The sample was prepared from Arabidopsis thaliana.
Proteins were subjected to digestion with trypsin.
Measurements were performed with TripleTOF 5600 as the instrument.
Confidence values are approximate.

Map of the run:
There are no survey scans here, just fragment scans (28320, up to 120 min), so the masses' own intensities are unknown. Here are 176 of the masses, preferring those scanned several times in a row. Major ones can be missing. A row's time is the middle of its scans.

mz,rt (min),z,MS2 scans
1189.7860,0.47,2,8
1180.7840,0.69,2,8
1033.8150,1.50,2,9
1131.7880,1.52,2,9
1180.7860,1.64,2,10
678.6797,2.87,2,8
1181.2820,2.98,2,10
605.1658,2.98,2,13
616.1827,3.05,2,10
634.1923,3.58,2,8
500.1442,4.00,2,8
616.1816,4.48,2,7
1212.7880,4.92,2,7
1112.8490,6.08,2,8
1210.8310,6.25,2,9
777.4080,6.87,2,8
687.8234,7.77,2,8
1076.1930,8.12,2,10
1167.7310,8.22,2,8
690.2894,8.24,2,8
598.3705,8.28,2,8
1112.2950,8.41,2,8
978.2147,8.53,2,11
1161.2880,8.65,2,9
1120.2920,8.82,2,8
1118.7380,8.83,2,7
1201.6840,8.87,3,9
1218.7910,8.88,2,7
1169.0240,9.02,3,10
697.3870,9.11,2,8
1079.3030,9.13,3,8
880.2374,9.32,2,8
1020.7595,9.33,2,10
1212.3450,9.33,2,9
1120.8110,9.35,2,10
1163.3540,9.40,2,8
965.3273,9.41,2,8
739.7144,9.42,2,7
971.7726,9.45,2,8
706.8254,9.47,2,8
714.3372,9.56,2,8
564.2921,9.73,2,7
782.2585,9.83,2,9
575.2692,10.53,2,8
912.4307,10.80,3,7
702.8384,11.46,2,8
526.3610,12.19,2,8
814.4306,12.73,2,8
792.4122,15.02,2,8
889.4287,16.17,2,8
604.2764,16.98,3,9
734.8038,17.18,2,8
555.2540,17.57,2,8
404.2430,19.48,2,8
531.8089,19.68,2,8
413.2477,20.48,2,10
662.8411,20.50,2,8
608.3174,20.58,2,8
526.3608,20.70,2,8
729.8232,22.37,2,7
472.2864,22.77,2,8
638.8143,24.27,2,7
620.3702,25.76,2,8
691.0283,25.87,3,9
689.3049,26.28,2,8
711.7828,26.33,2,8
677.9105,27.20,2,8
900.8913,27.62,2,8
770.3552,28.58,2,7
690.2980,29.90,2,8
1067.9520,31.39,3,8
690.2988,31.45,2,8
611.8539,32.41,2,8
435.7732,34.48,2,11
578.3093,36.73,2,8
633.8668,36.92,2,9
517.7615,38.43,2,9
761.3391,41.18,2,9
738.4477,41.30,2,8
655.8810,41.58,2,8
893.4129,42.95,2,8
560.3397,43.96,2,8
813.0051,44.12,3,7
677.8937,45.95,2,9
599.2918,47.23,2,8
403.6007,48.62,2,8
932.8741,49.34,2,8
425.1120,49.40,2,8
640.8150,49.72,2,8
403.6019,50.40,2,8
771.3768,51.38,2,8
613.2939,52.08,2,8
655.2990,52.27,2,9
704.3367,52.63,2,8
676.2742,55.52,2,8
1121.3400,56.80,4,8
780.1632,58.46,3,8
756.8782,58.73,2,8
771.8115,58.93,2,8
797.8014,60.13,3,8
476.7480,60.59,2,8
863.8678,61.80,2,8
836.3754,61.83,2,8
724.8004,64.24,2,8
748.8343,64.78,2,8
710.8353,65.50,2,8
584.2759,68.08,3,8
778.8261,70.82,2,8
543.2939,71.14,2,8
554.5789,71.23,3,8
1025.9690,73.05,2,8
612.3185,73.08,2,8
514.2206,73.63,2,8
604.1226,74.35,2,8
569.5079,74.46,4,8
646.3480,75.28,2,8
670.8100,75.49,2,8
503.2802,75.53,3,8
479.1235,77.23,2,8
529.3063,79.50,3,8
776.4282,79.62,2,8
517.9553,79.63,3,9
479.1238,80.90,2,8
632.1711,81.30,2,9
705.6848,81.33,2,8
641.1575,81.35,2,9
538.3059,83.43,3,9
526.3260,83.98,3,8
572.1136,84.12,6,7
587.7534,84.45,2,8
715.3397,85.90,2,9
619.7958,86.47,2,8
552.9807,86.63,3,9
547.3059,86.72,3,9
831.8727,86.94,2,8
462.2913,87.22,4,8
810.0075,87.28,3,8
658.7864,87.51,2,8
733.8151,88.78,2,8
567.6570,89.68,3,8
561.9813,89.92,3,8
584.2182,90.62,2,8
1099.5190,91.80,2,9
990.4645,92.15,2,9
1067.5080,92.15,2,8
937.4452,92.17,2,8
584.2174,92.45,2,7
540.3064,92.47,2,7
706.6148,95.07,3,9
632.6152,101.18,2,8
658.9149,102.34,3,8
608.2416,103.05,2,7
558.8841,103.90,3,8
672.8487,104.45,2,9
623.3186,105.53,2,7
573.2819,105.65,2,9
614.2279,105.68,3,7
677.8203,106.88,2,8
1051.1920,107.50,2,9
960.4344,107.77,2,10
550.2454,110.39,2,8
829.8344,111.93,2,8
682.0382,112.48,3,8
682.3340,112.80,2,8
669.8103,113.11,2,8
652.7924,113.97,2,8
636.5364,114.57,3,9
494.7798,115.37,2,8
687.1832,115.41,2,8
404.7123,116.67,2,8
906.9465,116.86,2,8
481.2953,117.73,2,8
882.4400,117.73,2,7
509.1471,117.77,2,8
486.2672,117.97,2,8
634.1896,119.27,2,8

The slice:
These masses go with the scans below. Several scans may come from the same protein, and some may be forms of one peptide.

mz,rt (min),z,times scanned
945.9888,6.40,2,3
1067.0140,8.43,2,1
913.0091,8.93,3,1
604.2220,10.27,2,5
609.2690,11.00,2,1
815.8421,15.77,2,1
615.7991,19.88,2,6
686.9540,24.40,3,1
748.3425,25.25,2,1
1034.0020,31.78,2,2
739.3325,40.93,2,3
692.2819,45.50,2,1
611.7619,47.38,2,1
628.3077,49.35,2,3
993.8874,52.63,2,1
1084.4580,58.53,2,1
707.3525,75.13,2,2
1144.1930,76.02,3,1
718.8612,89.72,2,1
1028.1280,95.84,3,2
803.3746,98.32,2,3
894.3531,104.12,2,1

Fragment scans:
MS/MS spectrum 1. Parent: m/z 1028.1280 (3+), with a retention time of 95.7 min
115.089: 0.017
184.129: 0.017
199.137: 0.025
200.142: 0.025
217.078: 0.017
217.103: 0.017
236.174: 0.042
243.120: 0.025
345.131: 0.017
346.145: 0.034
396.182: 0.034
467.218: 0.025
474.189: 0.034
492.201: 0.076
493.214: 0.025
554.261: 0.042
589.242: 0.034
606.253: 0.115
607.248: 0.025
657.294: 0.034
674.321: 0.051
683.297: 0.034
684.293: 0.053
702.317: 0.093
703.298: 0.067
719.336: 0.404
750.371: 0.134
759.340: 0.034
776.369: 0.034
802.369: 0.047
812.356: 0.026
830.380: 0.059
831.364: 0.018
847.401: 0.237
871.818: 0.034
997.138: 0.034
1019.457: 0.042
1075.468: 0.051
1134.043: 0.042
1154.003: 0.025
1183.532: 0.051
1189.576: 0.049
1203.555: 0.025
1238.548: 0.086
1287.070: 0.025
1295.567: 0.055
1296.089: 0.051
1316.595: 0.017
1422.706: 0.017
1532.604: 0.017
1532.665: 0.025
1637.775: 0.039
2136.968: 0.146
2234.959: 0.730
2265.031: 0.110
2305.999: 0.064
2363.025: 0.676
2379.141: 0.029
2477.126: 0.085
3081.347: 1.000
Putative peptide: FSEQNIGAPPSYEEAVSDSRS[+79.9663]PVYSER isolated at M+1
Posterior probability: 65%
Other contenders: FSEQNIGAPPSYEEAVS[+79.9663]DSRSPVYSER isolated at M+1 (prob. 15%); FSEQNIGAPPSYEEAVSDS[+79.9663]RSPVYSER isolated at M+1 (prob. 10%)
The site of the modification is ambiguous.
Source protein: Clathrin interactor EPSIN 2 (EPSIN2, Q67YI9)
Fragment annotation for the leading candidate: 346.145 is b3-H2O; 492.201 is b4; 554.261 is y4; 606.253 is b5; 702.317 is b6-NH3; 703.298 is int. PPSYEE; 719.336 is b6; 750.371 is y6; 759.340 is b7-NH3; 776.369 is b7; 830.380 is b8-NH3; 831.364 is y14++; 847.401 is b8; 1189.576 is y22-H3PO4++; 1238.548 is y22++; 1287.070 is y23-NH3++; 1295.567 is y23++; 1532.665 is y13; 2136.968 is y19-H3PO4; 2234.959 is y19; 2265.031 is y21-H3PO4; 2305.999 is y20; 2363.025 is y21; 3081.347 is prec

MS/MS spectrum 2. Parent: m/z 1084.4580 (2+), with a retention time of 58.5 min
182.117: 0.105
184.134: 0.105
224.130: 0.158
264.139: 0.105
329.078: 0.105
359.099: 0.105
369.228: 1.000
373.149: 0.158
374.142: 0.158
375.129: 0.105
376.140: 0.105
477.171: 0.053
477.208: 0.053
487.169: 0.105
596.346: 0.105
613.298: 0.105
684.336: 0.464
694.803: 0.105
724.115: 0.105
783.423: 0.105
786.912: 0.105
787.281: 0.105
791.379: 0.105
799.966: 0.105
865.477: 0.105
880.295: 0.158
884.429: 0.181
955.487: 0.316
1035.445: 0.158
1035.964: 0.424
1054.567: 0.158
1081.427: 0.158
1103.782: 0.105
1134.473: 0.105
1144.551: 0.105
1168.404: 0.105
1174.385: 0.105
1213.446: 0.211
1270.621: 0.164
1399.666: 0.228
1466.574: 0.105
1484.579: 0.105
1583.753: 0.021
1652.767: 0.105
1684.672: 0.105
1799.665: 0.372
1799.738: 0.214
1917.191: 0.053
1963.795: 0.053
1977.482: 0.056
Putative peptide: SESNS[+79.9663]PSEDTVATVAEDPPR
Posterior probability: 65%
Other contenders: S[+79.9663]ESNSPSEDTVATVAEDPPR (prob. 25%)
The site of the modification is ambiguous.
Source protein: Golgin family A protein (C24_LOCUS18854, A0A5S9XV91)
Fragment annotation for the leading candidate: 369.228 is y3; 487.169 is b5-H3PO4; 613.298 is y5; 684.336 is y6; 955.487 is y9; 1054.567 is y10; 1213.446 is b11; 1270.621 is y12; 1399.666 is y13; 1466.574 is b14-H2O; 1484.579 is b14; 1583.753 is y15; 1652.767 is y16-H3PO4; 1684.672 is b16; 1799.665 is b17

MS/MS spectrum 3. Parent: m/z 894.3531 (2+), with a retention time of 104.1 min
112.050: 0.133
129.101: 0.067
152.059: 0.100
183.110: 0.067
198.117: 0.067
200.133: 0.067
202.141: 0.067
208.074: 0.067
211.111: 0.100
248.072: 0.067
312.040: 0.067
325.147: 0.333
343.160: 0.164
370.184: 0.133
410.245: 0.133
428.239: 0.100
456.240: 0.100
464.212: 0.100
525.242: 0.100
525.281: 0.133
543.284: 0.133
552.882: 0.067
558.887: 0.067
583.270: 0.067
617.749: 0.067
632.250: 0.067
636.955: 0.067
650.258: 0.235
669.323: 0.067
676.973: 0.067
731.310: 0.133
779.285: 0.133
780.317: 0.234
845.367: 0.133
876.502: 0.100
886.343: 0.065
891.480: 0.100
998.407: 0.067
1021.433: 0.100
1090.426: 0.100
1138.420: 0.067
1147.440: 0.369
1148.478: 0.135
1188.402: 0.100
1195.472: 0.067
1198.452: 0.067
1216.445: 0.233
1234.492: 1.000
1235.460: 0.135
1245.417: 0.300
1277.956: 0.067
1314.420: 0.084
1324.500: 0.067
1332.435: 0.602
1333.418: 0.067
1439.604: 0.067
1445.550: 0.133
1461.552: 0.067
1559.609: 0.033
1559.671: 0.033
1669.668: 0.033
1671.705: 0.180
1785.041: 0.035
Putative peptide: EVNISGS[+79.9663]QNEGEDDSK
Posterior probability: 55%
Other contenders: EVNISGSQNEGEDDS[+79.9663]K (prob. 40%)
The site of the modification is ambiguous.
Source protein: hypothetical protein (AT9943_LOCUS2835, A0A7G2DXR5)
Fragment annotation for the leading candidate: 129.101 is y1-H2O; 211.111 is b2-H2O; 325.147 is b3-H2O; 343.160 is b3; 456.240 is b4; 543.284 is b5; 583.270 is b6-NH3; 617.749 is y12-H3PO4++; 632.250 is y6-H2O; 650.258 is y6; 669.323 is b7-H3PO4; 731.310 is y14-H3PO4++; 845.367 is prec-H3PO4++; 1090.426 is y10-H3PO4; 1138.420 is b10; 1147.440 is y11-H3PO4; 1188.402 is y10; 1195.472 is b11; 1234.492 is y12-H3PO4; 1245.417 is y11; 1324.500 is b12; 1332.435 is y12; 1445.550 is y13; 1559.609 is y14

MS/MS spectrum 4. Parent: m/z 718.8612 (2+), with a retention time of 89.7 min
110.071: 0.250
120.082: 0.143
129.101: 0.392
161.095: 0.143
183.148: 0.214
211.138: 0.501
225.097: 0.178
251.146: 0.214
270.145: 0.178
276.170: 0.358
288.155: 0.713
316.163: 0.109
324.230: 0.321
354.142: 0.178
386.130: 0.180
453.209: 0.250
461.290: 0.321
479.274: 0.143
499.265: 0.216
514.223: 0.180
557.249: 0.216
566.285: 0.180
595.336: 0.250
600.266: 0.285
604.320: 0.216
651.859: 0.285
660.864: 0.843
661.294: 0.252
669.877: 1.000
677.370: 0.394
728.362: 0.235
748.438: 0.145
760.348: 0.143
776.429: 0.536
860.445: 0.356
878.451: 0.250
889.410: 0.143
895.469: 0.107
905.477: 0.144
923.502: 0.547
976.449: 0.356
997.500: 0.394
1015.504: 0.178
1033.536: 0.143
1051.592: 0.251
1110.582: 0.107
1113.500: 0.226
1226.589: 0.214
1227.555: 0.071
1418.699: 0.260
Putative peptide: PLIHSEVFKSS[+79.9663]I
Posterior probability: 55%
Other contenders: PLIHSEVFKS[+79.9663]SI (prob. 45%)
The site of the modification is ambiguous.
Source protein: Acetyltransferase At1g77540 (At1g77540, Q9CAQ2)
Fragment annotation for the leading candidate: 110.071 is imm H; 120.082 is imm F; 183.148 is a2; 225.097 is int. HS; 276.170 is int. FK; 288.155 is y3-H3PO4; 324.230 is b3; 354.142 is int. HSE; 386.130 is y3; 453.209 is int. HSEV; 461.290 is b4; 514.223 is y4; 557.249 is y9++; 604.320 is b11-H3PO4++; 661.294 is y5; 669.877 is prec-H3PO4++; 677.370 is b6; 748.438 is a7; 776.429 is b7; 878.451 is y8-H3PO4; 889.410 is y7; 905.477 is b8-H2O; 923.502 is b8; 976.449 is y8; 1015.504 is y9-H3PO4; 1051.592 is b9; 1113.500 is y9; 1226.589 is y10

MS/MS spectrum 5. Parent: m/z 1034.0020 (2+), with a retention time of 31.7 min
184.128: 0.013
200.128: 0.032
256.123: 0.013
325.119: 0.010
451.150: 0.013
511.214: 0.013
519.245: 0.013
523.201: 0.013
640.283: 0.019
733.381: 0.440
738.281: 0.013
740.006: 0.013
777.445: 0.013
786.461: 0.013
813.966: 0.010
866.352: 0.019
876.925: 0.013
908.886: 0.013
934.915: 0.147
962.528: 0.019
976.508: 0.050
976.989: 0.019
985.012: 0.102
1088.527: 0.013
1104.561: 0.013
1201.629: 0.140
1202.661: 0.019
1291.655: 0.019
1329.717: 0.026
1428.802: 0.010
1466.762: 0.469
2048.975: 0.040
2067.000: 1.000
Putative peptide: DGTS[+79.9663]PTVKPAASVSGGVETVK
Posterior probability: 70%
Other contenders: DGT[+79.9663]SPTVKPAASVSGGVETVK (prob. 15%)
The site of the modification is ambiguous.
Source protein: T1N15.25 (Q9LP61)
Fragment annotation for the leading candidate: 640.283 is b7-H3PO4; 738.281 is b7; 813.966 is y17++; 866.352 is b8; 962.528 is y10; 976.508 is y20++; 985.012 is prec-H3PO4++; 1201.629 is y13; 1329.717 is y14; 1428.802 is y15; 2067.000 is prec

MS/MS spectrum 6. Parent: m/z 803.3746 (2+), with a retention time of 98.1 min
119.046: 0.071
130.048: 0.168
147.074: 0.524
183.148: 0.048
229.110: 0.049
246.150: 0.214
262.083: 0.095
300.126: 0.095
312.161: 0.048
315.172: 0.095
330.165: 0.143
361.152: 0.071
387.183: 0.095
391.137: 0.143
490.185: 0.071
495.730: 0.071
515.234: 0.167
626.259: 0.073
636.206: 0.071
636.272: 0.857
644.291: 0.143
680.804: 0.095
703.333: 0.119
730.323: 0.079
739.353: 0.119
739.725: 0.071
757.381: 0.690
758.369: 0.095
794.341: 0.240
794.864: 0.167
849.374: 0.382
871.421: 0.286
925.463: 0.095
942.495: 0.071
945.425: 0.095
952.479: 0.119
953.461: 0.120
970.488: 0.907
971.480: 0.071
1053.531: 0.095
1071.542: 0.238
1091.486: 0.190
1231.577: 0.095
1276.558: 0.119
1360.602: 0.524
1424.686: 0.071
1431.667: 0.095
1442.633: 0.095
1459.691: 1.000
Putative peptide: DTLGQEINVTC[+57.0215]EVQ
Posterior probability: 99%
Source protein: ATP synthase subunit beta, chloroplastic (atpB, P19366)
Fragment annotation: 130.048 is y1-NH3; 147.074 is y1; 312.161 is b3-H2O; 330.165 is b3; 361.152 is int. VTC[+57.0215]; 387.183 is b4; 636.272 is y5; 644.291 is b6; 739.353 is b7-H2O; 757.381 is b7; 794.864 is prec-NH3++; 849.374 is y7; 871.421 is b8; 942.495 is a9; 945.425 is y8-NH3; 952.479 is b9-H2O; 953.461 is b9-NH3; 970.488 is b9; 1053.531 is b10-H2O; 1071.542 is b10; 1091.486 is y9; 1231.577 is b11; 1360.602 is b12; 1442.633 is b13-NH3; 1459.691 is b13

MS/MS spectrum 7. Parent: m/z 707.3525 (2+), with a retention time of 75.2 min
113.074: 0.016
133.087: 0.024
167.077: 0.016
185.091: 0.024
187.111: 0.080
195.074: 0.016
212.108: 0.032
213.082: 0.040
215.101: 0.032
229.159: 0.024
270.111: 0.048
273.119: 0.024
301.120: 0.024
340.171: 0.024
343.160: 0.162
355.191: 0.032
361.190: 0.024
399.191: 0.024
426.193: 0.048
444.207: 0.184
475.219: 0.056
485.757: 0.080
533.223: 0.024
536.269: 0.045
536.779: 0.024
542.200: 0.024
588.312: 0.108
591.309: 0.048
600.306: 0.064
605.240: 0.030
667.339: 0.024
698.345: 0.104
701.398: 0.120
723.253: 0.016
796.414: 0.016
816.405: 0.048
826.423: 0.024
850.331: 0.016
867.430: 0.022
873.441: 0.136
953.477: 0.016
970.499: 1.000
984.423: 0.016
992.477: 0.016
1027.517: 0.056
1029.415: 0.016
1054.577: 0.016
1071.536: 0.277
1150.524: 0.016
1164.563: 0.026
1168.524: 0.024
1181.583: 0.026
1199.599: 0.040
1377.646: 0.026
Putative peptide: DVQTPGDILNADR
Posterior probability: 99%
Source protein: Imidazole glycerol phosphate synthase hisHF, chloroplastic (HISN4, Q9SZ30)
Fragment annotation: 187.111 is a2; 215.101 is b2; 273.119 is y2-NH3; 343.160 is b3; 361.190 is y3; 426.193 is b4-H2O; 444.207 is b4; 475.219 is y4; 485.757 is y9++; 536.269 is y10++; 588.312 is y5; 591.309 is y11-H2O++; 600.306 is y11++; 698.345 is prec-H2O++; 701.398 is y6; 816.405 is y7; 873.441 is y8; 953.477 is y9-NH3; 970.499 is y9; 1071.536 is y10; 1181.583 is y11-H2O; 1199.599 is y11

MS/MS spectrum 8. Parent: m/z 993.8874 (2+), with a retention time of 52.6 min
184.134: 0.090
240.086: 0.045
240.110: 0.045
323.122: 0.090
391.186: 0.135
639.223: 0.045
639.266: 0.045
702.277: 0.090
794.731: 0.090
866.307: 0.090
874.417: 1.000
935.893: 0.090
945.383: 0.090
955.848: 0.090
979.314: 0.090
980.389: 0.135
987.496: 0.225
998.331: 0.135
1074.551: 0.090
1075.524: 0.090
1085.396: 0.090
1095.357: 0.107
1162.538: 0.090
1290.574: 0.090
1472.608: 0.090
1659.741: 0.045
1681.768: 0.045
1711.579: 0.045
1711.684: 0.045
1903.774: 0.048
Putative peptide: STSC[+57.0215]Y[+79.9663]M[+15.9949]SSLPSEAVDEK
Posterior probability: 30%
Other contenders: S[+79.9663]TSC[+57.0215]YM[+15.9949]SSLPSEAVDEK (prob. 20%); STS[+79.9663]C[+57.0215]YM[+15.9949]SSLPSEAVDEK (prob. 15%); STSC[+57.0215]YM[+15.9949]S[+79.9663]SLPSEAVDEK (prob. 10%)
The site of the modification is ambiguous.
Source protein: Serine hydroxymethyltransferase 1, mitochondrial (SHM1, Q9SZJ5), if the peptide is right
Fragment annotation for the leading candidate: 391.186 is y3; 874.417 is y8; 987.496 is y9; 1074.551 is y10; 1095.357 is b9-H2O; 1290.574 is y12-H2O; 1711.684 is y14

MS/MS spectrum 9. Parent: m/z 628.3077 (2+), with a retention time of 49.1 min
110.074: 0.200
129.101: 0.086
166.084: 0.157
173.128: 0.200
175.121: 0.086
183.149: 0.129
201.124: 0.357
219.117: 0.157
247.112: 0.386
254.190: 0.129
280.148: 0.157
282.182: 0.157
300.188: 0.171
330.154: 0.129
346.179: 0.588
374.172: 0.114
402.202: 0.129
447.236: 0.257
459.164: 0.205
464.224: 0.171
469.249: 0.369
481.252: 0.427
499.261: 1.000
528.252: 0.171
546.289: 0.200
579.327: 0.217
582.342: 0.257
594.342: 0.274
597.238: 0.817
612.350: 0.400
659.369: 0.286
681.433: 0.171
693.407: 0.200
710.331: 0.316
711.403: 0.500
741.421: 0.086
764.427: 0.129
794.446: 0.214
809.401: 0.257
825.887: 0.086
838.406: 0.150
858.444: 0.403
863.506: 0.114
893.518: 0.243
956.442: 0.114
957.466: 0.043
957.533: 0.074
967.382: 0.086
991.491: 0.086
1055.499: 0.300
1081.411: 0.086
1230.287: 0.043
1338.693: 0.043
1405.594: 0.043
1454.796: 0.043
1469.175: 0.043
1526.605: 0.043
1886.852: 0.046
Putative peptide: TVVM[+15.9949]VLPS[+79.9663]SAR
Posterior probability: 50%
Other contenders: TVVM[+15.9949]VLPSS[+79.9663]AR (prob. 50%)
The site of the modification is ambiguous.
Source protein: non-specific serine/threonine protein kinase (AT9943_LOCUS21169, A0A7G2FDB0)
Fragment annotation for the leading candidate: 173.128 is a2; 175.121 is y1; 201.124 is b2; 219.117 is int. VM[+15.9949]-CO; 247.112 is int. VM[+15.9949]; 282.182 is b3-H2O; 300.188 is b3; 346.179 is int. VVM[+15.9949]; 402.202 is y4-H3PO4; 447.236 is b4; 499.261 is y5-H3PO4; 528.252 is y9++; 546.289 is b5; 579.327 is prec-H3PO4++; 597.238 is y5; 612.350 is y6-H3PO4; 659.369 is b6; 710.331 is y6; 711.403 is y7-H3PO4; 809.401 is y7; 858.444 is y8-H3PO4; 956.442 is y8; 957.533 is y9-H3PO4; 1055.499 is y9

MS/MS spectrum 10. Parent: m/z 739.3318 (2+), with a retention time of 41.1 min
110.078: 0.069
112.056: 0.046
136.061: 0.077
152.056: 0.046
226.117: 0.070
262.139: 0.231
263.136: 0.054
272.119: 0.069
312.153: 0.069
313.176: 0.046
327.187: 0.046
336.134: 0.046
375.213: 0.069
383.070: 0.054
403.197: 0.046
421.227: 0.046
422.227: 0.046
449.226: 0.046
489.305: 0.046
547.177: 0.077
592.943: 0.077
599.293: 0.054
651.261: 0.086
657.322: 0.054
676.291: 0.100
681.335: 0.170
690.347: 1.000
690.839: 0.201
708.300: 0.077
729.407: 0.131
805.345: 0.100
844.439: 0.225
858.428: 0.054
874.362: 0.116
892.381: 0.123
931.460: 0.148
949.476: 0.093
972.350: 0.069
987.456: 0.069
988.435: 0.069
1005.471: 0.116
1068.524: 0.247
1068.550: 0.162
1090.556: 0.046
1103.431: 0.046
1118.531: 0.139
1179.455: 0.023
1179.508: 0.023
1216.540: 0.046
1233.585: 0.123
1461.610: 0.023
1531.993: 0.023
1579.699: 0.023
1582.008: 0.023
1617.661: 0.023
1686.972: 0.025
Putative peptide: S[+79.9663]LEHSDGPSILDK
Posterior probability: 99%
Source protein: Chorismate synthase (CBE1, Q56YR0)
Fragment annotation: 262.139 is y2; 312.153 is b3-H3PO4; 599.293 is y11++; 651.261 is b6-H3PO4; 690.347 is prec-H3PO4++; 708.300 is b7-H3PO4; 729.407 is y7; 805.345 is b8-H3PO4; 844.439 is y8; 892.381 is b9-H3PO4; 931.460 is y9; 972.350 is b9-H2O; 1005.471 is b10-H3PO4; 1068.524 is y10; 1103.431 is b10; 1118.531 is b11-H3PO4; 1216.540 is b11; 1233.585 is b12-H3PO4

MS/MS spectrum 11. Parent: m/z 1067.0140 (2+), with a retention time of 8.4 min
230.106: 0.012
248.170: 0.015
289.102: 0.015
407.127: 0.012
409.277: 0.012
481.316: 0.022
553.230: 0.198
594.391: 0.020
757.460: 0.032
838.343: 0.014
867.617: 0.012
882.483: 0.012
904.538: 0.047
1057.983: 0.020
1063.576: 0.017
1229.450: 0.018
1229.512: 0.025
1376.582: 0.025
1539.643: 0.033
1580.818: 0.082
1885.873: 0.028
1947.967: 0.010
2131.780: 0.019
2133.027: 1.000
Putative peptide: GKPVVLYFYPADETPGC[+47.9847]TK
Posterior probability: 35%
Source protein: Peroxiredoxin Q, chloroplastic (PRXQ, Q9LU86), if the peptide is right
Fragment annotation: 407.127 is int. TPGC[+47.9847]; 481.316 is b5; 553.230 is y5; 594.391 is b6; 757.460 is b7; 904.538 is b8; 1229.512 is y11; 1376.582 is y12; 1539.643 is y13; 1580.818 is b14; 1885.873 is b17; 2133.027 is prec

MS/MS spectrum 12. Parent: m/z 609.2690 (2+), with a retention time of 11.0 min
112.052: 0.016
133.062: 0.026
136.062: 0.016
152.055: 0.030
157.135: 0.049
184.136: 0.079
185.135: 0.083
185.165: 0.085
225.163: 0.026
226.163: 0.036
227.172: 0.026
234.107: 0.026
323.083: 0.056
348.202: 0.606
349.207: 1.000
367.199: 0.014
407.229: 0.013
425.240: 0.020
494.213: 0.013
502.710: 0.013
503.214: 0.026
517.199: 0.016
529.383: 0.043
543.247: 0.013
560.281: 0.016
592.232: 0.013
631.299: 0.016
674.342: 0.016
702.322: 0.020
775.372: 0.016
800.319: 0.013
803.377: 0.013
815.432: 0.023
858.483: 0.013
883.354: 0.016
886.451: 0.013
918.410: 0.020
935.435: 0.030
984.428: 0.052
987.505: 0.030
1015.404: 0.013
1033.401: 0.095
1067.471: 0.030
Putative peptide: ALGSFRS[+79.9663]NATN
Posterior probability: 65%
Other contenders: ALGS[+79.9663]FRSNATN (prob. 25%)
The site of the modification is ambiguous.
Source protein: Aquaporin PIP2-7 (PIP2-7, P93004)
Fragment annotation for the leading candidate: 133.062 is y1; 157.135 is a2; 234.107 is y2; 517.199 is y9++; 543.247 is b10++; 560.281 is prec-H3PO4++; 886.451 is b9-H3PO4; 935.435 is y9-H3PO4; 984.428 is b9; 987.505 is b10-H3PO4; 1015.404 is y9-H2O; 1033.401 is y9; 1067.471 is b10-H2O

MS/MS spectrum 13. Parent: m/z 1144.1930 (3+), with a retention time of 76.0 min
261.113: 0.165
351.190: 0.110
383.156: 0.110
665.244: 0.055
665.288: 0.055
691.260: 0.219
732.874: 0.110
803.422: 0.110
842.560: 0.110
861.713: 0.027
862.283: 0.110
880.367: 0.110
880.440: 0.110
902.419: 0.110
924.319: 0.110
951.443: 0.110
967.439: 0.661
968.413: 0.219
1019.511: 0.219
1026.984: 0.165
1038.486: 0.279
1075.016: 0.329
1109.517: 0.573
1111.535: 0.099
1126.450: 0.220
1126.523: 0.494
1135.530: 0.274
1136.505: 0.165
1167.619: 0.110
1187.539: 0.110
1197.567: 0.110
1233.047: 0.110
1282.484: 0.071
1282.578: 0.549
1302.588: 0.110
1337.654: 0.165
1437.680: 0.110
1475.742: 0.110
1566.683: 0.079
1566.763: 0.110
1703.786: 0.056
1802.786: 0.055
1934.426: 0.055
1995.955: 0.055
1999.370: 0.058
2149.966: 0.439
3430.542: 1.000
Putative peptide: S[+79.9663]SPEPLPIAYFPPC[+57.0215]EVETQVAASSDVNNGFK
Posterior probability: 40%
Other contenders: SS[+79.9663]PEPLPIAYFPPC[+57.0215]EVETQVAASSDVNNGFK (prob. 40%); SSPEPLPIAY[+79.9663]FPPC[+57.0215]EVETQVAASSDVNNGFK (prob. 10%)
The site of the modification is ambiguous.
Source protein: BED-type domain-containing protein (At3g22220, A0A384LBN2)
Fragment annotation for the leading candidate: 383.156 is b4-H3PO4; 691.260 is b6; 803.422 is b8-H3PO4; 967.439 is y9; 1038.486 is y10; 1075.016 is y20++; 1109.517 is y11; 1111.535 is prec-H3PO4+++; 1282.578 is b11; 1437.680 is y14; 1475.742 is y27++; 1566.763 is y15; 3430.542 is prec

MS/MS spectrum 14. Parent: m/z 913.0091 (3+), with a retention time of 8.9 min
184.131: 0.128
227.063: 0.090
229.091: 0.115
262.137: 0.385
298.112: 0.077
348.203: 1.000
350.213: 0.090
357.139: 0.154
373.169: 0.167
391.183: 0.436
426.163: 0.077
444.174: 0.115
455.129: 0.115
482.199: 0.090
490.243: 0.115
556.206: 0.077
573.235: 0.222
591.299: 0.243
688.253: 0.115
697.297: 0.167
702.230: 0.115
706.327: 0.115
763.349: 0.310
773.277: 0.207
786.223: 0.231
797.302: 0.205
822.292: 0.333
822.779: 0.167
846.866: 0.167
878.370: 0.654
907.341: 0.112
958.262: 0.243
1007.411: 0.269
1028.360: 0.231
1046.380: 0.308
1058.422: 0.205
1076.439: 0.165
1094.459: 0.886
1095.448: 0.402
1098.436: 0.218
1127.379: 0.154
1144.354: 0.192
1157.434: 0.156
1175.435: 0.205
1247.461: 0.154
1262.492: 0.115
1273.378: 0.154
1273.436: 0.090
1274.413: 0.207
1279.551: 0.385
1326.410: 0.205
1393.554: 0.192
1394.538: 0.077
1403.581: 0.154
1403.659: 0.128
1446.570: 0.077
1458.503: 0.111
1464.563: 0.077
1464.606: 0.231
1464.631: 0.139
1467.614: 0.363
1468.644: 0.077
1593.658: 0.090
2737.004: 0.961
Putative peptide: SAS[+79.9663]ESEDGDSVEANNASEDGDTVEDK
Posterior probability: 40%
Other contenders: S[+79.9663]ASESEDGDSVEANNASEDGDTVEDK (prob. 30%); SASES[+79.9663]EDGDSVEANNASEDGDTVEDK (prob. 25%)
The site of the modification is ambiguous.
Source protein: RRM domain-containing protein (AXX17_At2g31980, A0A178W0G5)
Fragment annotation for the leading candidate: 229.091 is int. NN; 262.137 is y2; 357.139 is b4-H3PO4; 373.169 is y3-H2O; 391.183 is y3; 444.174 is b5-H3PO4; 490.243 is y4; 591.299 is y5; 688.253 is b7-H3PO4; 697.297 is y13++; 706.327 is y6; 763.349 is y7; 786.223 is b7; 846.866 is y16++; 878.370 is y8; 907.341 is prec-NH3+++; 958.262 is b9; 1007.411 is y9; 1046.380 is b11-H3PO4; 1076.439 is y10-H2O; 1094.459 is y10; 1098.436 is y21++; 1144.354 is b11; 1175.435 is b12-H3PO4; 1262.492 is y12-NH3; 1279.551 is y12; 1393.554 is y13; 1446.570 is y14-H2O; 1458.503 is b14; 1464.606 is y14; 1593.658 is y15; 2737.004 is prec

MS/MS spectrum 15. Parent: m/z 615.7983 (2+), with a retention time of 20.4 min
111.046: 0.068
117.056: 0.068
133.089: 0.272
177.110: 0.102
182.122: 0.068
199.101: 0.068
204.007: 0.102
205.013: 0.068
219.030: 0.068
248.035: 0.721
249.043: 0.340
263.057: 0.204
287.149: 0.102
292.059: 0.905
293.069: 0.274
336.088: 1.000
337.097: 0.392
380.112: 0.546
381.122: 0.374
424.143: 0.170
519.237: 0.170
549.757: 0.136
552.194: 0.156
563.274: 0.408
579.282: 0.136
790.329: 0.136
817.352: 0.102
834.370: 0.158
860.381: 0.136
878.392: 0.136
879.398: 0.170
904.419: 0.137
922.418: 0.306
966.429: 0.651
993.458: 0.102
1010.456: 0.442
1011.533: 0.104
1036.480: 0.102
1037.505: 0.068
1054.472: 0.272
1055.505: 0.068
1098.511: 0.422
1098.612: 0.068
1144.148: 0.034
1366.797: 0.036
Putative peptide: no reliable match

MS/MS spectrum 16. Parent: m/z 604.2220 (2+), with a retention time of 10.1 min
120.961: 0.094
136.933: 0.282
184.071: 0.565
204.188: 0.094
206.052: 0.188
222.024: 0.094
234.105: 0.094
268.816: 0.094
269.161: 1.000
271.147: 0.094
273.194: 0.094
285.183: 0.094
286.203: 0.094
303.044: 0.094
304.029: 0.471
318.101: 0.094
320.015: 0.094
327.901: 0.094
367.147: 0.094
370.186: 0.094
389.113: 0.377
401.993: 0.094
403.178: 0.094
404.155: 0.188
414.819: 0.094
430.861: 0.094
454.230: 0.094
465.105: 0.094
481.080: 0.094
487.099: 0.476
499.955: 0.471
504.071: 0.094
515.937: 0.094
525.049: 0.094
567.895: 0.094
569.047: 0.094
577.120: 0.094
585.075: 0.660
Putative peptide: no peptide assigned

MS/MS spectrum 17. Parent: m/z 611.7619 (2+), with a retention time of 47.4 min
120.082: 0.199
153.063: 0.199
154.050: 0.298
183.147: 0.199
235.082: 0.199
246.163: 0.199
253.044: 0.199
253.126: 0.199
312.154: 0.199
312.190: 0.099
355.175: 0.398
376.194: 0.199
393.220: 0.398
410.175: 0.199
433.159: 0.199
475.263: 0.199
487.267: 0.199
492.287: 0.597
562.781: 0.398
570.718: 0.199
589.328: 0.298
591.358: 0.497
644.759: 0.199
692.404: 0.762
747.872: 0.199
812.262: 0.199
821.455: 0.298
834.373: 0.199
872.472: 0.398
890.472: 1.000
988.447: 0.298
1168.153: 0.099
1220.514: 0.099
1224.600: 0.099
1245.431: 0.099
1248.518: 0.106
Putative peptide: SM[+15.9949]S[+79.9663]ETVVFAR
Posterior probability: 98%
Source protein: Thioredoxin-like protein CDSP32, chloroplastic (CDSP32, Q9SGS4)
Fragment annotation: 120.082 is imm F; 376.194 is y3-NH3; 393.220 is y3; 475.263 is y4-NH3; 492.287 is y4; 562.781 is prec-H3PO4++; 591.358 is y5; 692.404 is y6; 821.455 is y7; 890.472 is y8-H3PO4; 988.447 is y8

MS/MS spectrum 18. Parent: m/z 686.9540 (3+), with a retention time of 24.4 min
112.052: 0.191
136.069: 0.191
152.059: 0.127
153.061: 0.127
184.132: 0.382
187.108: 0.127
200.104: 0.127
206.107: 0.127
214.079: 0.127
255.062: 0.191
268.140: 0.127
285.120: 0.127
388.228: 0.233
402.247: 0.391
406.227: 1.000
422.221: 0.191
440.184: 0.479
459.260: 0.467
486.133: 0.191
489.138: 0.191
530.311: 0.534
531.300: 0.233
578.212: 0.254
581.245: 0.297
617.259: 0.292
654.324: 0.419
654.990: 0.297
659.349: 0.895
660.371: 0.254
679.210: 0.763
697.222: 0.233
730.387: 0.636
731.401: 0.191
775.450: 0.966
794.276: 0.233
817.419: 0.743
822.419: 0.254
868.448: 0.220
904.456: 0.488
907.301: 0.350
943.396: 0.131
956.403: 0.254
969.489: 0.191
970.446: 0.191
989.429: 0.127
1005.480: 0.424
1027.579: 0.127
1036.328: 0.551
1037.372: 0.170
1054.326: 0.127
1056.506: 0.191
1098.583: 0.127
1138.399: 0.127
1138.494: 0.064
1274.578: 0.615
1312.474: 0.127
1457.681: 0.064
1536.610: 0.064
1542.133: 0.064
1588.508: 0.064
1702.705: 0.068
Putative peptide: ERS[+79.9663]EDPMETSSAEAGGGIR
Posterior probability: 99%
Source protein: Zinc-finger homeodomain protein 1 (ZHD1, Q9FKP8)
Fragment annotation: 268.140 is b2-H2O; 402.247 is y4; 530.311 is y6; 578.212 is b9++; 659.349 is y7; 679.210 is b5-H2O; 697.222 is b5; 730.387 is y8; 794.276 is b6; 817.419 is y9; 904.456 is y10; 907.301 is b7-H2O; 956.403 is y18-H2O++

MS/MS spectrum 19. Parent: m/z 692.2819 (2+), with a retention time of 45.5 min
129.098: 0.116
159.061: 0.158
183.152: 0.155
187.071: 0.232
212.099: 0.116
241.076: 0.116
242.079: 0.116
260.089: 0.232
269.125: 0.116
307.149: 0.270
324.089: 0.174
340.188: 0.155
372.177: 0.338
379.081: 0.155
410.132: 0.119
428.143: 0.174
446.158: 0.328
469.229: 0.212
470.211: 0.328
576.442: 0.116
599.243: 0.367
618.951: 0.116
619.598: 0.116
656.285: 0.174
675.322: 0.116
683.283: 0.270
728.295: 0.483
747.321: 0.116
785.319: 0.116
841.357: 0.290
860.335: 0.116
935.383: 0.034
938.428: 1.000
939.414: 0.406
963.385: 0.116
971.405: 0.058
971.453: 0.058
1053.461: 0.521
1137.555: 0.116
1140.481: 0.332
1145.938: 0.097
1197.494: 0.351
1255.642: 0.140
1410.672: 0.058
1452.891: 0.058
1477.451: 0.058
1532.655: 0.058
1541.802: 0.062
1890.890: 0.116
Putative peptide: ADGSDPLEEYC[+57.0215]K
Posterior probability: 90%
Source protein: CP12-2 (AXX17_At3g56690, A0A178VHQ2)
Fragment annotation: 187.071 is b2; 242.079 is int. DGS-H2O; 260.089 is int. DGS; 307.149 is y2; 340.188 is int. PLE; 372.177 is int. LEE; 428.143 is b5-H2O; 446.158 is b5; 469.229 is int. PLEE; 470.211 is y3; 599.243 is y4; 656.285 is b7; 683.283 is prec-H2O++; 728.295 is y5; 785.319 is b8; 938.428 is y7; 1053.461 is y8; 1140.481 is y9; 1197.494 is y10

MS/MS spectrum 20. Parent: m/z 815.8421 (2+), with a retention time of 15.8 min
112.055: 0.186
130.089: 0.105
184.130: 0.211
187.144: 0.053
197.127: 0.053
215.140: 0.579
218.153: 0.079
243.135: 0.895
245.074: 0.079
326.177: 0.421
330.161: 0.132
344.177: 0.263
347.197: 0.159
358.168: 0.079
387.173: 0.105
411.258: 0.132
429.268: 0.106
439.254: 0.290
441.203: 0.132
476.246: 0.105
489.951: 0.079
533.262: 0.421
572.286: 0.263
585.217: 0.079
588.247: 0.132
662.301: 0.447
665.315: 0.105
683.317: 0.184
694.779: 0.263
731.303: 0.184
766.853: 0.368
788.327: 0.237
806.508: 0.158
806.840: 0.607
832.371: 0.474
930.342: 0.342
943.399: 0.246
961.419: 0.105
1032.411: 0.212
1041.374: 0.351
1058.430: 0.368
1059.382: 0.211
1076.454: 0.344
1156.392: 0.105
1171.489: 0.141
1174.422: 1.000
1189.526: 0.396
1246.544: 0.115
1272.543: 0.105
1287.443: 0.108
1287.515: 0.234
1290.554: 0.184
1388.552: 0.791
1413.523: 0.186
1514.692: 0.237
Putative peptide: LETLDETS[+79.9663]EGEEAK
Posterior probability: 60%
Other contenders: LETLDET[+79.9663]SEGEEAK (prob. 40%)
The site of the modification is ambiguous.
Source protein: U1-type domain-containing protein (Q8LFS1)
Fragment annotation for the leading candidate: 130.089 is y1-NH3; 215.140 is a2; 218.153 is y2; 243.135 is b2; 326.177 is b3-H2O; 330.161 is y3-NH3; 344.177 is b3; 347.197 is y3; 439.254 is b4-H2O; 533.262 is y5; 572.286 is b5; 662.301 is y6; 683.317 is b6-H2O; 694.779 is y12++; 766.853 is prec-H3PO4++; 806.840 is prec-H2O++; 832.371 is y8-H3PO4; 930.342 is y8; 961.419 is y9-H3PO4; 1041.374 is y9-H2O; 1059.382 is y9; 1076.454 is y10-H3PO4; 1156.392 is y10-H2O; 1174.422 is y10; 1189.526 is y11-H3PO4; 1287.515 is y11; 1290.554 is y12-H3PO4; 1388.552 is y12; 1413.523 is b12

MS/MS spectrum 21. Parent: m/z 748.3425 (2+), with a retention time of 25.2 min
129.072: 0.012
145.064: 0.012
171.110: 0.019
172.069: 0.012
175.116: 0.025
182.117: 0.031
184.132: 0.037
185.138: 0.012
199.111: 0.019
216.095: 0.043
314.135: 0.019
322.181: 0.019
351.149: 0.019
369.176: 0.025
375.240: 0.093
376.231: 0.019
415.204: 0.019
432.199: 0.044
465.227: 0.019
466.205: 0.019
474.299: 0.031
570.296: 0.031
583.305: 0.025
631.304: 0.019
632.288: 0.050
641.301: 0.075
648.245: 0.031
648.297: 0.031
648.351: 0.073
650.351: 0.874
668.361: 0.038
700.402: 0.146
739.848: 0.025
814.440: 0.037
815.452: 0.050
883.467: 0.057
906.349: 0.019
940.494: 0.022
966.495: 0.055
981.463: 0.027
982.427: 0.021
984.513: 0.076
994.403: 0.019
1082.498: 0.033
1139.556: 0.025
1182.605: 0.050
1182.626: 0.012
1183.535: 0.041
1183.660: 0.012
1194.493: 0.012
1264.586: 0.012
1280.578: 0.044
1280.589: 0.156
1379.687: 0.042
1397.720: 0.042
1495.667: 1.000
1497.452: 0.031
Putative peptide: TNPTTS[+79.9663]NPEVSIR
Posterior probability: 90%
Other contenders: TNPTT[+79.9663]SNPEVSIR (prob. 5%)
The site of the modification is ambiguous.
Source protein: ATP synthase subunit beta, chloroplastic (atpB, P19366)
Fragment annotation for the leading candidate: 175.116 is y1; 216.095 is b2; 375.240 is y3; 474.299 is y4; 632.288 is y11-NH3++; 700.402 is y6; 814.440 is y7; 883.467 is y8-H3PO4; 984.513 is y9-H3PO4; 1082.498 is y9; 1182.605 is y11-H3PO4; 1183.535 is y10; 1280.589 is y11

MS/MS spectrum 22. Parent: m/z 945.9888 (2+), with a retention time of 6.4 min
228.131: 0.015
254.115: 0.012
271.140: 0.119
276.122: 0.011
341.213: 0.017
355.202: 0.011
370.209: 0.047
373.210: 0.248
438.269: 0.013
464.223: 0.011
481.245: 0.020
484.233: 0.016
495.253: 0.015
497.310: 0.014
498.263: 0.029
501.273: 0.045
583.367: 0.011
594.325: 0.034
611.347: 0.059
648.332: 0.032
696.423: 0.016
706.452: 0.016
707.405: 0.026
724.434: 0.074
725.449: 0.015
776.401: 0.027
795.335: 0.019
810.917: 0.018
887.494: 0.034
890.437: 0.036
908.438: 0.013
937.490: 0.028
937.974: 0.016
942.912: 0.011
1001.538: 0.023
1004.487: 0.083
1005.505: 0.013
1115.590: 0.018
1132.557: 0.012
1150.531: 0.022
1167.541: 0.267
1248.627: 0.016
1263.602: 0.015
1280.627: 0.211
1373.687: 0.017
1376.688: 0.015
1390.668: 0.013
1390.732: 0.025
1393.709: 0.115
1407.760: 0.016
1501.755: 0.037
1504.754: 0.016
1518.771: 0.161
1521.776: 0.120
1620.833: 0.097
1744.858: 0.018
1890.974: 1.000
Putative peptide: NGVVQLIYNNQFQPEK
Posterior probability: 99%
Source protein: Peroxiredoxin Q, chloroplastic (PRXQ, Q9LU86)
Fragment annotation: 254.115 is b3-NH3; 271.140 is b3; 355.202 is y3-H2O; 370.209 is b4; 373.210 is y3; 481.245 is b5-NH3; 484.233 is y4-NH3; 498.263 is b5; 501.273 is y4; 594.325 is b6-NH3; 611.347 is b6; 648.332 is y5; 707.405 is b7-NH3; 724.434 is b7; 776.401 is y6; 810.917 is y13++; 887.494 is b8; 890.437 is y7; 937.490 is prec-NH3++; 1001.538 is b9; 1004.487 is y8; 1115.590 is b10; 1150.531 is y9-NH3; 1167.541 is y9; 1263.602 is y10-NH3; 1280.627 is y10; 1373.687 is b12-NH3; 1376.688 is y11-NH3; 1390.732 is b12; 1393.709 is y11; 1501.755 is b13-NH3; 1504.754 is y12-NH3; 1518.771 is b13; 1521.776 is y12; 1620.833 is y13; 1744.858 is b15; 1890.974 is prec

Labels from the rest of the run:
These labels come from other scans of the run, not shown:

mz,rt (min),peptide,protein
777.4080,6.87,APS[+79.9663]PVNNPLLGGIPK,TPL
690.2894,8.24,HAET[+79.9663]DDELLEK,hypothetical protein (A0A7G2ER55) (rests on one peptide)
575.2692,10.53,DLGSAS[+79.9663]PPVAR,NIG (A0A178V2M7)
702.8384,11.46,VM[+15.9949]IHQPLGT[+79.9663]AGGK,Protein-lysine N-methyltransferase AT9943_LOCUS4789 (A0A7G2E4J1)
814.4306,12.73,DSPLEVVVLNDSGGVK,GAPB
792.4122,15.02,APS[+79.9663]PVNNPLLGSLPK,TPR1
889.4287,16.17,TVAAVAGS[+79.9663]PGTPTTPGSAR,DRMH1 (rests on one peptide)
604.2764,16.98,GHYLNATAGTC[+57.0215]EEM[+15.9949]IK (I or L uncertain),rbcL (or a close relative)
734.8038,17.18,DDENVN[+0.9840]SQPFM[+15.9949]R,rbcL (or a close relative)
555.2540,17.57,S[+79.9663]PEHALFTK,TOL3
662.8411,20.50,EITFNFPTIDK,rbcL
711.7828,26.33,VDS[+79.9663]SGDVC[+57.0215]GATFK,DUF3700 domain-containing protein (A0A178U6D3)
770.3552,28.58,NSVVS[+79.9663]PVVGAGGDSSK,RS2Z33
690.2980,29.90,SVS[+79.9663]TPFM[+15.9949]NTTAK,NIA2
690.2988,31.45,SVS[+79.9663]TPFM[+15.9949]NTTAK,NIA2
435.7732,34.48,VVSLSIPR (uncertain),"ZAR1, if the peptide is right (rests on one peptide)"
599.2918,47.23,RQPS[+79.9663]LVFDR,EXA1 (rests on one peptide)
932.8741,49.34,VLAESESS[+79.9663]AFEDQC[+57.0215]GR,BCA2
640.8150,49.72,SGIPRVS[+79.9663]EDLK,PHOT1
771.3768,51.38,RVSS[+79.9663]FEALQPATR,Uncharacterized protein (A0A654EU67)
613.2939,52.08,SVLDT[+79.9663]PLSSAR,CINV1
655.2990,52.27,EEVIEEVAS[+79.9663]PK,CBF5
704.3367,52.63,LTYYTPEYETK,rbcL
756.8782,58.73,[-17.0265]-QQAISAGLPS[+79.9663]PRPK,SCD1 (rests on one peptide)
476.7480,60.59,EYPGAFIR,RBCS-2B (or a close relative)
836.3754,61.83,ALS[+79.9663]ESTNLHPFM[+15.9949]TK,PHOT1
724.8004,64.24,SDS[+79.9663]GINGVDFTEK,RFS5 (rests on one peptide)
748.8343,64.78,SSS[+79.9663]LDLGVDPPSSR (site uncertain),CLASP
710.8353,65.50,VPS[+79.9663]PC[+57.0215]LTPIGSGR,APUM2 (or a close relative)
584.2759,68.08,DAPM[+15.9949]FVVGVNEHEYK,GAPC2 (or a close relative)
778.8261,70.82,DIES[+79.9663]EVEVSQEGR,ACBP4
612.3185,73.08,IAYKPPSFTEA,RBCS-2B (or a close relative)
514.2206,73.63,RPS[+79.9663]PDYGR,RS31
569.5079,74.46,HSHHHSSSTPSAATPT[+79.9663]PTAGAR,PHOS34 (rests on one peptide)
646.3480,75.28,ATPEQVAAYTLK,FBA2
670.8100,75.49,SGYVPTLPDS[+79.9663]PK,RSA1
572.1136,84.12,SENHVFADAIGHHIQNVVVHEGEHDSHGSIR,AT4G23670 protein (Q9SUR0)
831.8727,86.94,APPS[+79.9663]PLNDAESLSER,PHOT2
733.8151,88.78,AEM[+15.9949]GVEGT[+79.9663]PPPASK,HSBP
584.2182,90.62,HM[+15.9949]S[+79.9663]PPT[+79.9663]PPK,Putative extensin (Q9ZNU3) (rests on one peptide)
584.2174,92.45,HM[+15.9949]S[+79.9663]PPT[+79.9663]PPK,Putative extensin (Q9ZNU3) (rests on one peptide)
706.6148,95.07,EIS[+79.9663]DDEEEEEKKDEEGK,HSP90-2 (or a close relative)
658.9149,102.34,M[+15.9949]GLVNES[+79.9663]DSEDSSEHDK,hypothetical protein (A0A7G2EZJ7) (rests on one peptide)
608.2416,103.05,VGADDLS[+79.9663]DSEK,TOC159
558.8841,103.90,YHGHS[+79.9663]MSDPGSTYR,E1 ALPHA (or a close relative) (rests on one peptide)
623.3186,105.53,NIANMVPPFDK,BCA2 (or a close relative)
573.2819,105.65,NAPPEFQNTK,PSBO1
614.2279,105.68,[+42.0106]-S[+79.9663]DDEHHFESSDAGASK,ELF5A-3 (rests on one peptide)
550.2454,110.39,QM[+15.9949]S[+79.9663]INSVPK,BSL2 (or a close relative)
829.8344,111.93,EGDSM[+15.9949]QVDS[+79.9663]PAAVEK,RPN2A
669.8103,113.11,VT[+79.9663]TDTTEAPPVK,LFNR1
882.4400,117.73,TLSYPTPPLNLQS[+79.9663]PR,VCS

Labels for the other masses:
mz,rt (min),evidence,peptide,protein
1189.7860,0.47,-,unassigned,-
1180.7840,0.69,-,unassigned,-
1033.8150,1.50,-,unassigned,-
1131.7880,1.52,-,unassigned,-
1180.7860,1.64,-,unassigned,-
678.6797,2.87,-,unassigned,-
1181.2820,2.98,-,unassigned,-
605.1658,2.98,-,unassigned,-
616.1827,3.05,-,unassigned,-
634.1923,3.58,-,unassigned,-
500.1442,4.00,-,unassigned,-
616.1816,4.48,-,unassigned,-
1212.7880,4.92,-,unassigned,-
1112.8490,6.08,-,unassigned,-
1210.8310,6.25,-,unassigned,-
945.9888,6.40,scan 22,NGVVQLIYNNQFQPEK,PRXQ
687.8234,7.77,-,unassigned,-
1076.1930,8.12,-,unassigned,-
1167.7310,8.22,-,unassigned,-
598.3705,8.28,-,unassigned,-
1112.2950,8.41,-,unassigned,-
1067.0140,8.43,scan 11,GKPVVLYFYPADETPGC[+47.9847]TK (only a guess),"PRXQ, if the peptide is right"
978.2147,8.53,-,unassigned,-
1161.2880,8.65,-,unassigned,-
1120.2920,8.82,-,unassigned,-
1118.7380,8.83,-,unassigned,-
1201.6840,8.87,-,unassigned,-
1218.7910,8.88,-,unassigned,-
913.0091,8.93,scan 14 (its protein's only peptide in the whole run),SAS[+79.9663]ESEDGDSVEANNASEDGDTVEDK (site uncertain),RRM domain-containing protein (A0A178W0G5) (rests on one peptide)
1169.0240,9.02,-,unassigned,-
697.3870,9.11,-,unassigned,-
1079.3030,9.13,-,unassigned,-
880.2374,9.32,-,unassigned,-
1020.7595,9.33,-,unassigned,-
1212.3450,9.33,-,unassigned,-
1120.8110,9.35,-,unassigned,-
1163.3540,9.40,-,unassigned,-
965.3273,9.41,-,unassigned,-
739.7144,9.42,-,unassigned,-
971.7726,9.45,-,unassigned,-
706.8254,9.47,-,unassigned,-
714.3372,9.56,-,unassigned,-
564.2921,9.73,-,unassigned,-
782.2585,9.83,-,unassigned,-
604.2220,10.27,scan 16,unassigned,-
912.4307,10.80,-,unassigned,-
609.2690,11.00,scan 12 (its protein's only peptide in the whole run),ALGSFRS[+79.9663]NATN (site uncertain),PIP2-7 (rests on one peptide)
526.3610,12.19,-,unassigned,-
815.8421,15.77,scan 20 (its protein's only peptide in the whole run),LETLDETS[+79.9663]EGEEAK (site uncertain),U1-type domain-containing protein (Q8LFS1) (rests on one peptide)
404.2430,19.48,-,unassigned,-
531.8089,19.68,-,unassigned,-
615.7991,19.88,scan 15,unassigned,-
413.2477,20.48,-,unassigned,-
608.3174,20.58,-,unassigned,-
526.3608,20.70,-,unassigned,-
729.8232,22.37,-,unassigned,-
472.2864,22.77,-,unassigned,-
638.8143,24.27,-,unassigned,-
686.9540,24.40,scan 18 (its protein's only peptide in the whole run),ERS[+79.9663]EDPMETSSAEAGGGIR,ZHD1 (rests on one peptide)
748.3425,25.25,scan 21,TNPTTS[+79.9663]NPEVSIR (site uncertain),atpB
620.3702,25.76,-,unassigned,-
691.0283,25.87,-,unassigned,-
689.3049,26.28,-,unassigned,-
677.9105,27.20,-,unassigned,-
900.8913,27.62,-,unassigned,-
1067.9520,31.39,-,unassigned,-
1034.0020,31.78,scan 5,DGTS[+79.9663]PTVKPAASVSGGVETVK (site uncertain),T1N15.25 (Q9LP61)
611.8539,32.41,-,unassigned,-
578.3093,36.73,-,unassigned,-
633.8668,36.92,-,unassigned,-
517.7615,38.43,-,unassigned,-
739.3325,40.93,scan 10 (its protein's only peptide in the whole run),S[+79.9663]LEHSDGPSILDK,CBE1 (rests on one peptide)
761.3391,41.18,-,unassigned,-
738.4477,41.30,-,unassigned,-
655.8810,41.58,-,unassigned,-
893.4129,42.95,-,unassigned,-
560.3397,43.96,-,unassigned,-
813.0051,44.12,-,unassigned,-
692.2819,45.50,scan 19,ADGSDPLEEYC[+57.0215]K,CP12-2 (A0A178VHQ2)
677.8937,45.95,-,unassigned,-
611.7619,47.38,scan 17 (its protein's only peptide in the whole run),SM[+15.9949]S[+79.9663]ETVVFAR,CDSP32 (rests on one peptide)
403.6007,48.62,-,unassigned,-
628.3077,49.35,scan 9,TVVM[+15.9949]VLPS[+79.9663]SAR (site uncertain),non-specific serine/threonine protein kinase (A0A7G2FDB0)
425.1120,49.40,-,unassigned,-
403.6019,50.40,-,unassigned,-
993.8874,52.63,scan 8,STSC[+57.0215]Y[+79.9663]M[+15.9949]SSLPSEAVDEK (only a guess),"SHM1, if the peptide is right"
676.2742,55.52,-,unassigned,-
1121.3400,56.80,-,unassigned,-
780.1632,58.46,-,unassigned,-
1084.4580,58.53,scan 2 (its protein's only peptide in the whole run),SESNS[+79.9663]PSEDTVATVAEDPPR (site uncertain),Golgin family A protein (A0A5S9XV91) (rests on one peptide)
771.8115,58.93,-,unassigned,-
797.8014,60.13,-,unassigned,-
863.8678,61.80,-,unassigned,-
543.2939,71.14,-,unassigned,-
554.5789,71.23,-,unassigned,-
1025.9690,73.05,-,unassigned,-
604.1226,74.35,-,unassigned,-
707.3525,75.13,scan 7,DVQTPGDILNADR,HISN4
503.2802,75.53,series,"likely a PEG-type polymer or detergent, one of a series with steps of C2H4O",-
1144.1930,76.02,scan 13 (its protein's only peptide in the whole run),S[+79.9663]SPEPLPIAYFPPC[+57.0215]EVETQVAASSDVNNGFK (site uncertain),BED-type domain-containing protein (A0A384LBN2) (rests on one peptide)
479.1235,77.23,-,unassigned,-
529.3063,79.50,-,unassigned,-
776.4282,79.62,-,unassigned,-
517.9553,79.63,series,"likely a PEG-type polymer or detergent, one of a series with steps of C2H4O",-
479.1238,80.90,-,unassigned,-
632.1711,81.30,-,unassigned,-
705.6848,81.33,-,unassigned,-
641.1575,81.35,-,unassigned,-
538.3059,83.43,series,"likely a PEG-type polymer or detergent, one of a series with steps of C2H4O",-
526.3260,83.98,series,"likely a PEG-type polymer or detergent, one of a series with steps of C2H4O",-
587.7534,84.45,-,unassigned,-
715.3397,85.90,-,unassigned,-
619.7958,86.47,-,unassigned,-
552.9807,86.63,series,"likely a PEG-type polymer or detergent, one of a series with steps of C2H4O",-
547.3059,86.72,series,"likely a PEG-type polymer or detergent, one of a series with steps of C2H4O",-
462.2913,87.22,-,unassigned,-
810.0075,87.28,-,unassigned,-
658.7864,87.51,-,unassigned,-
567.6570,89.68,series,"likely a PEG-type polymer or detergent, one of a series with steps of C2H4O",-
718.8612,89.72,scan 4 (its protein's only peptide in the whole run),PLIHSEVFKSS[+79.9663]I (site uncertain),At1g77540 (rests on one peptide)
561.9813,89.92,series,"likely a PEG-type polymer or detergent, one of a series with steps of C2H4O",-
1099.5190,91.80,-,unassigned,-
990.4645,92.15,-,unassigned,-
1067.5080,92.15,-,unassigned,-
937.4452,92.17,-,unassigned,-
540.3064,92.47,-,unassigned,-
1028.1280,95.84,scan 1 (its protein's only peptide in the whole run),FSEQNIGAPPSYEEAVSDSRS[+79.9663]PVYSER isolated at M+1 (site uncertain),EPSIN2 (rests on one peptide)
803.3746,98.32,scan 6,DTLGQEINVTC[+57.0215]EVQ,atpB
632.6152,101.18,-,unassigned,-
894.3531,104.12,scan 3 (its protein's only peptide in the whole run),EVNISGS[+79.9663]QNEGEDDSK (site uncertain),hypothetical protein (A0A7G2DXR5) (rests on one peptide)
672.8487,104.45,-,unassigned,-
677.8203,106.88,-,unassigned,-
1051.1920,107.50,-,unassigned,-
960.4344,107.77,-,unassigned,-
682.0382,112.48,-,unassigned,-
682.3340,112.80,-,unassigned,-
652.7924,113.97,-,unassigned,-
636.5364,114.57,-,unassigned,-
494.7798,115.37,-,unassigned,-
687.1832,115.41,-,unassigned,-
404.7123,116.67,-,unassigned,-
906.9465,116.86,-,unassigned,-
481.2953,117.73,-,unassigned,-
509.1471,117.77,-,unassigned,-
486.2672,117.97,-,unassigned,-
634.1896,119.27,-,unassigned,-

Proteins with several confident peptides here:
- Scans 6 and 21: 2 peptides of ATP synthase subunit beta, chloroplastic (atpB, P19366). These scans cover residues 3-15 and 53-66 of its 498 residues.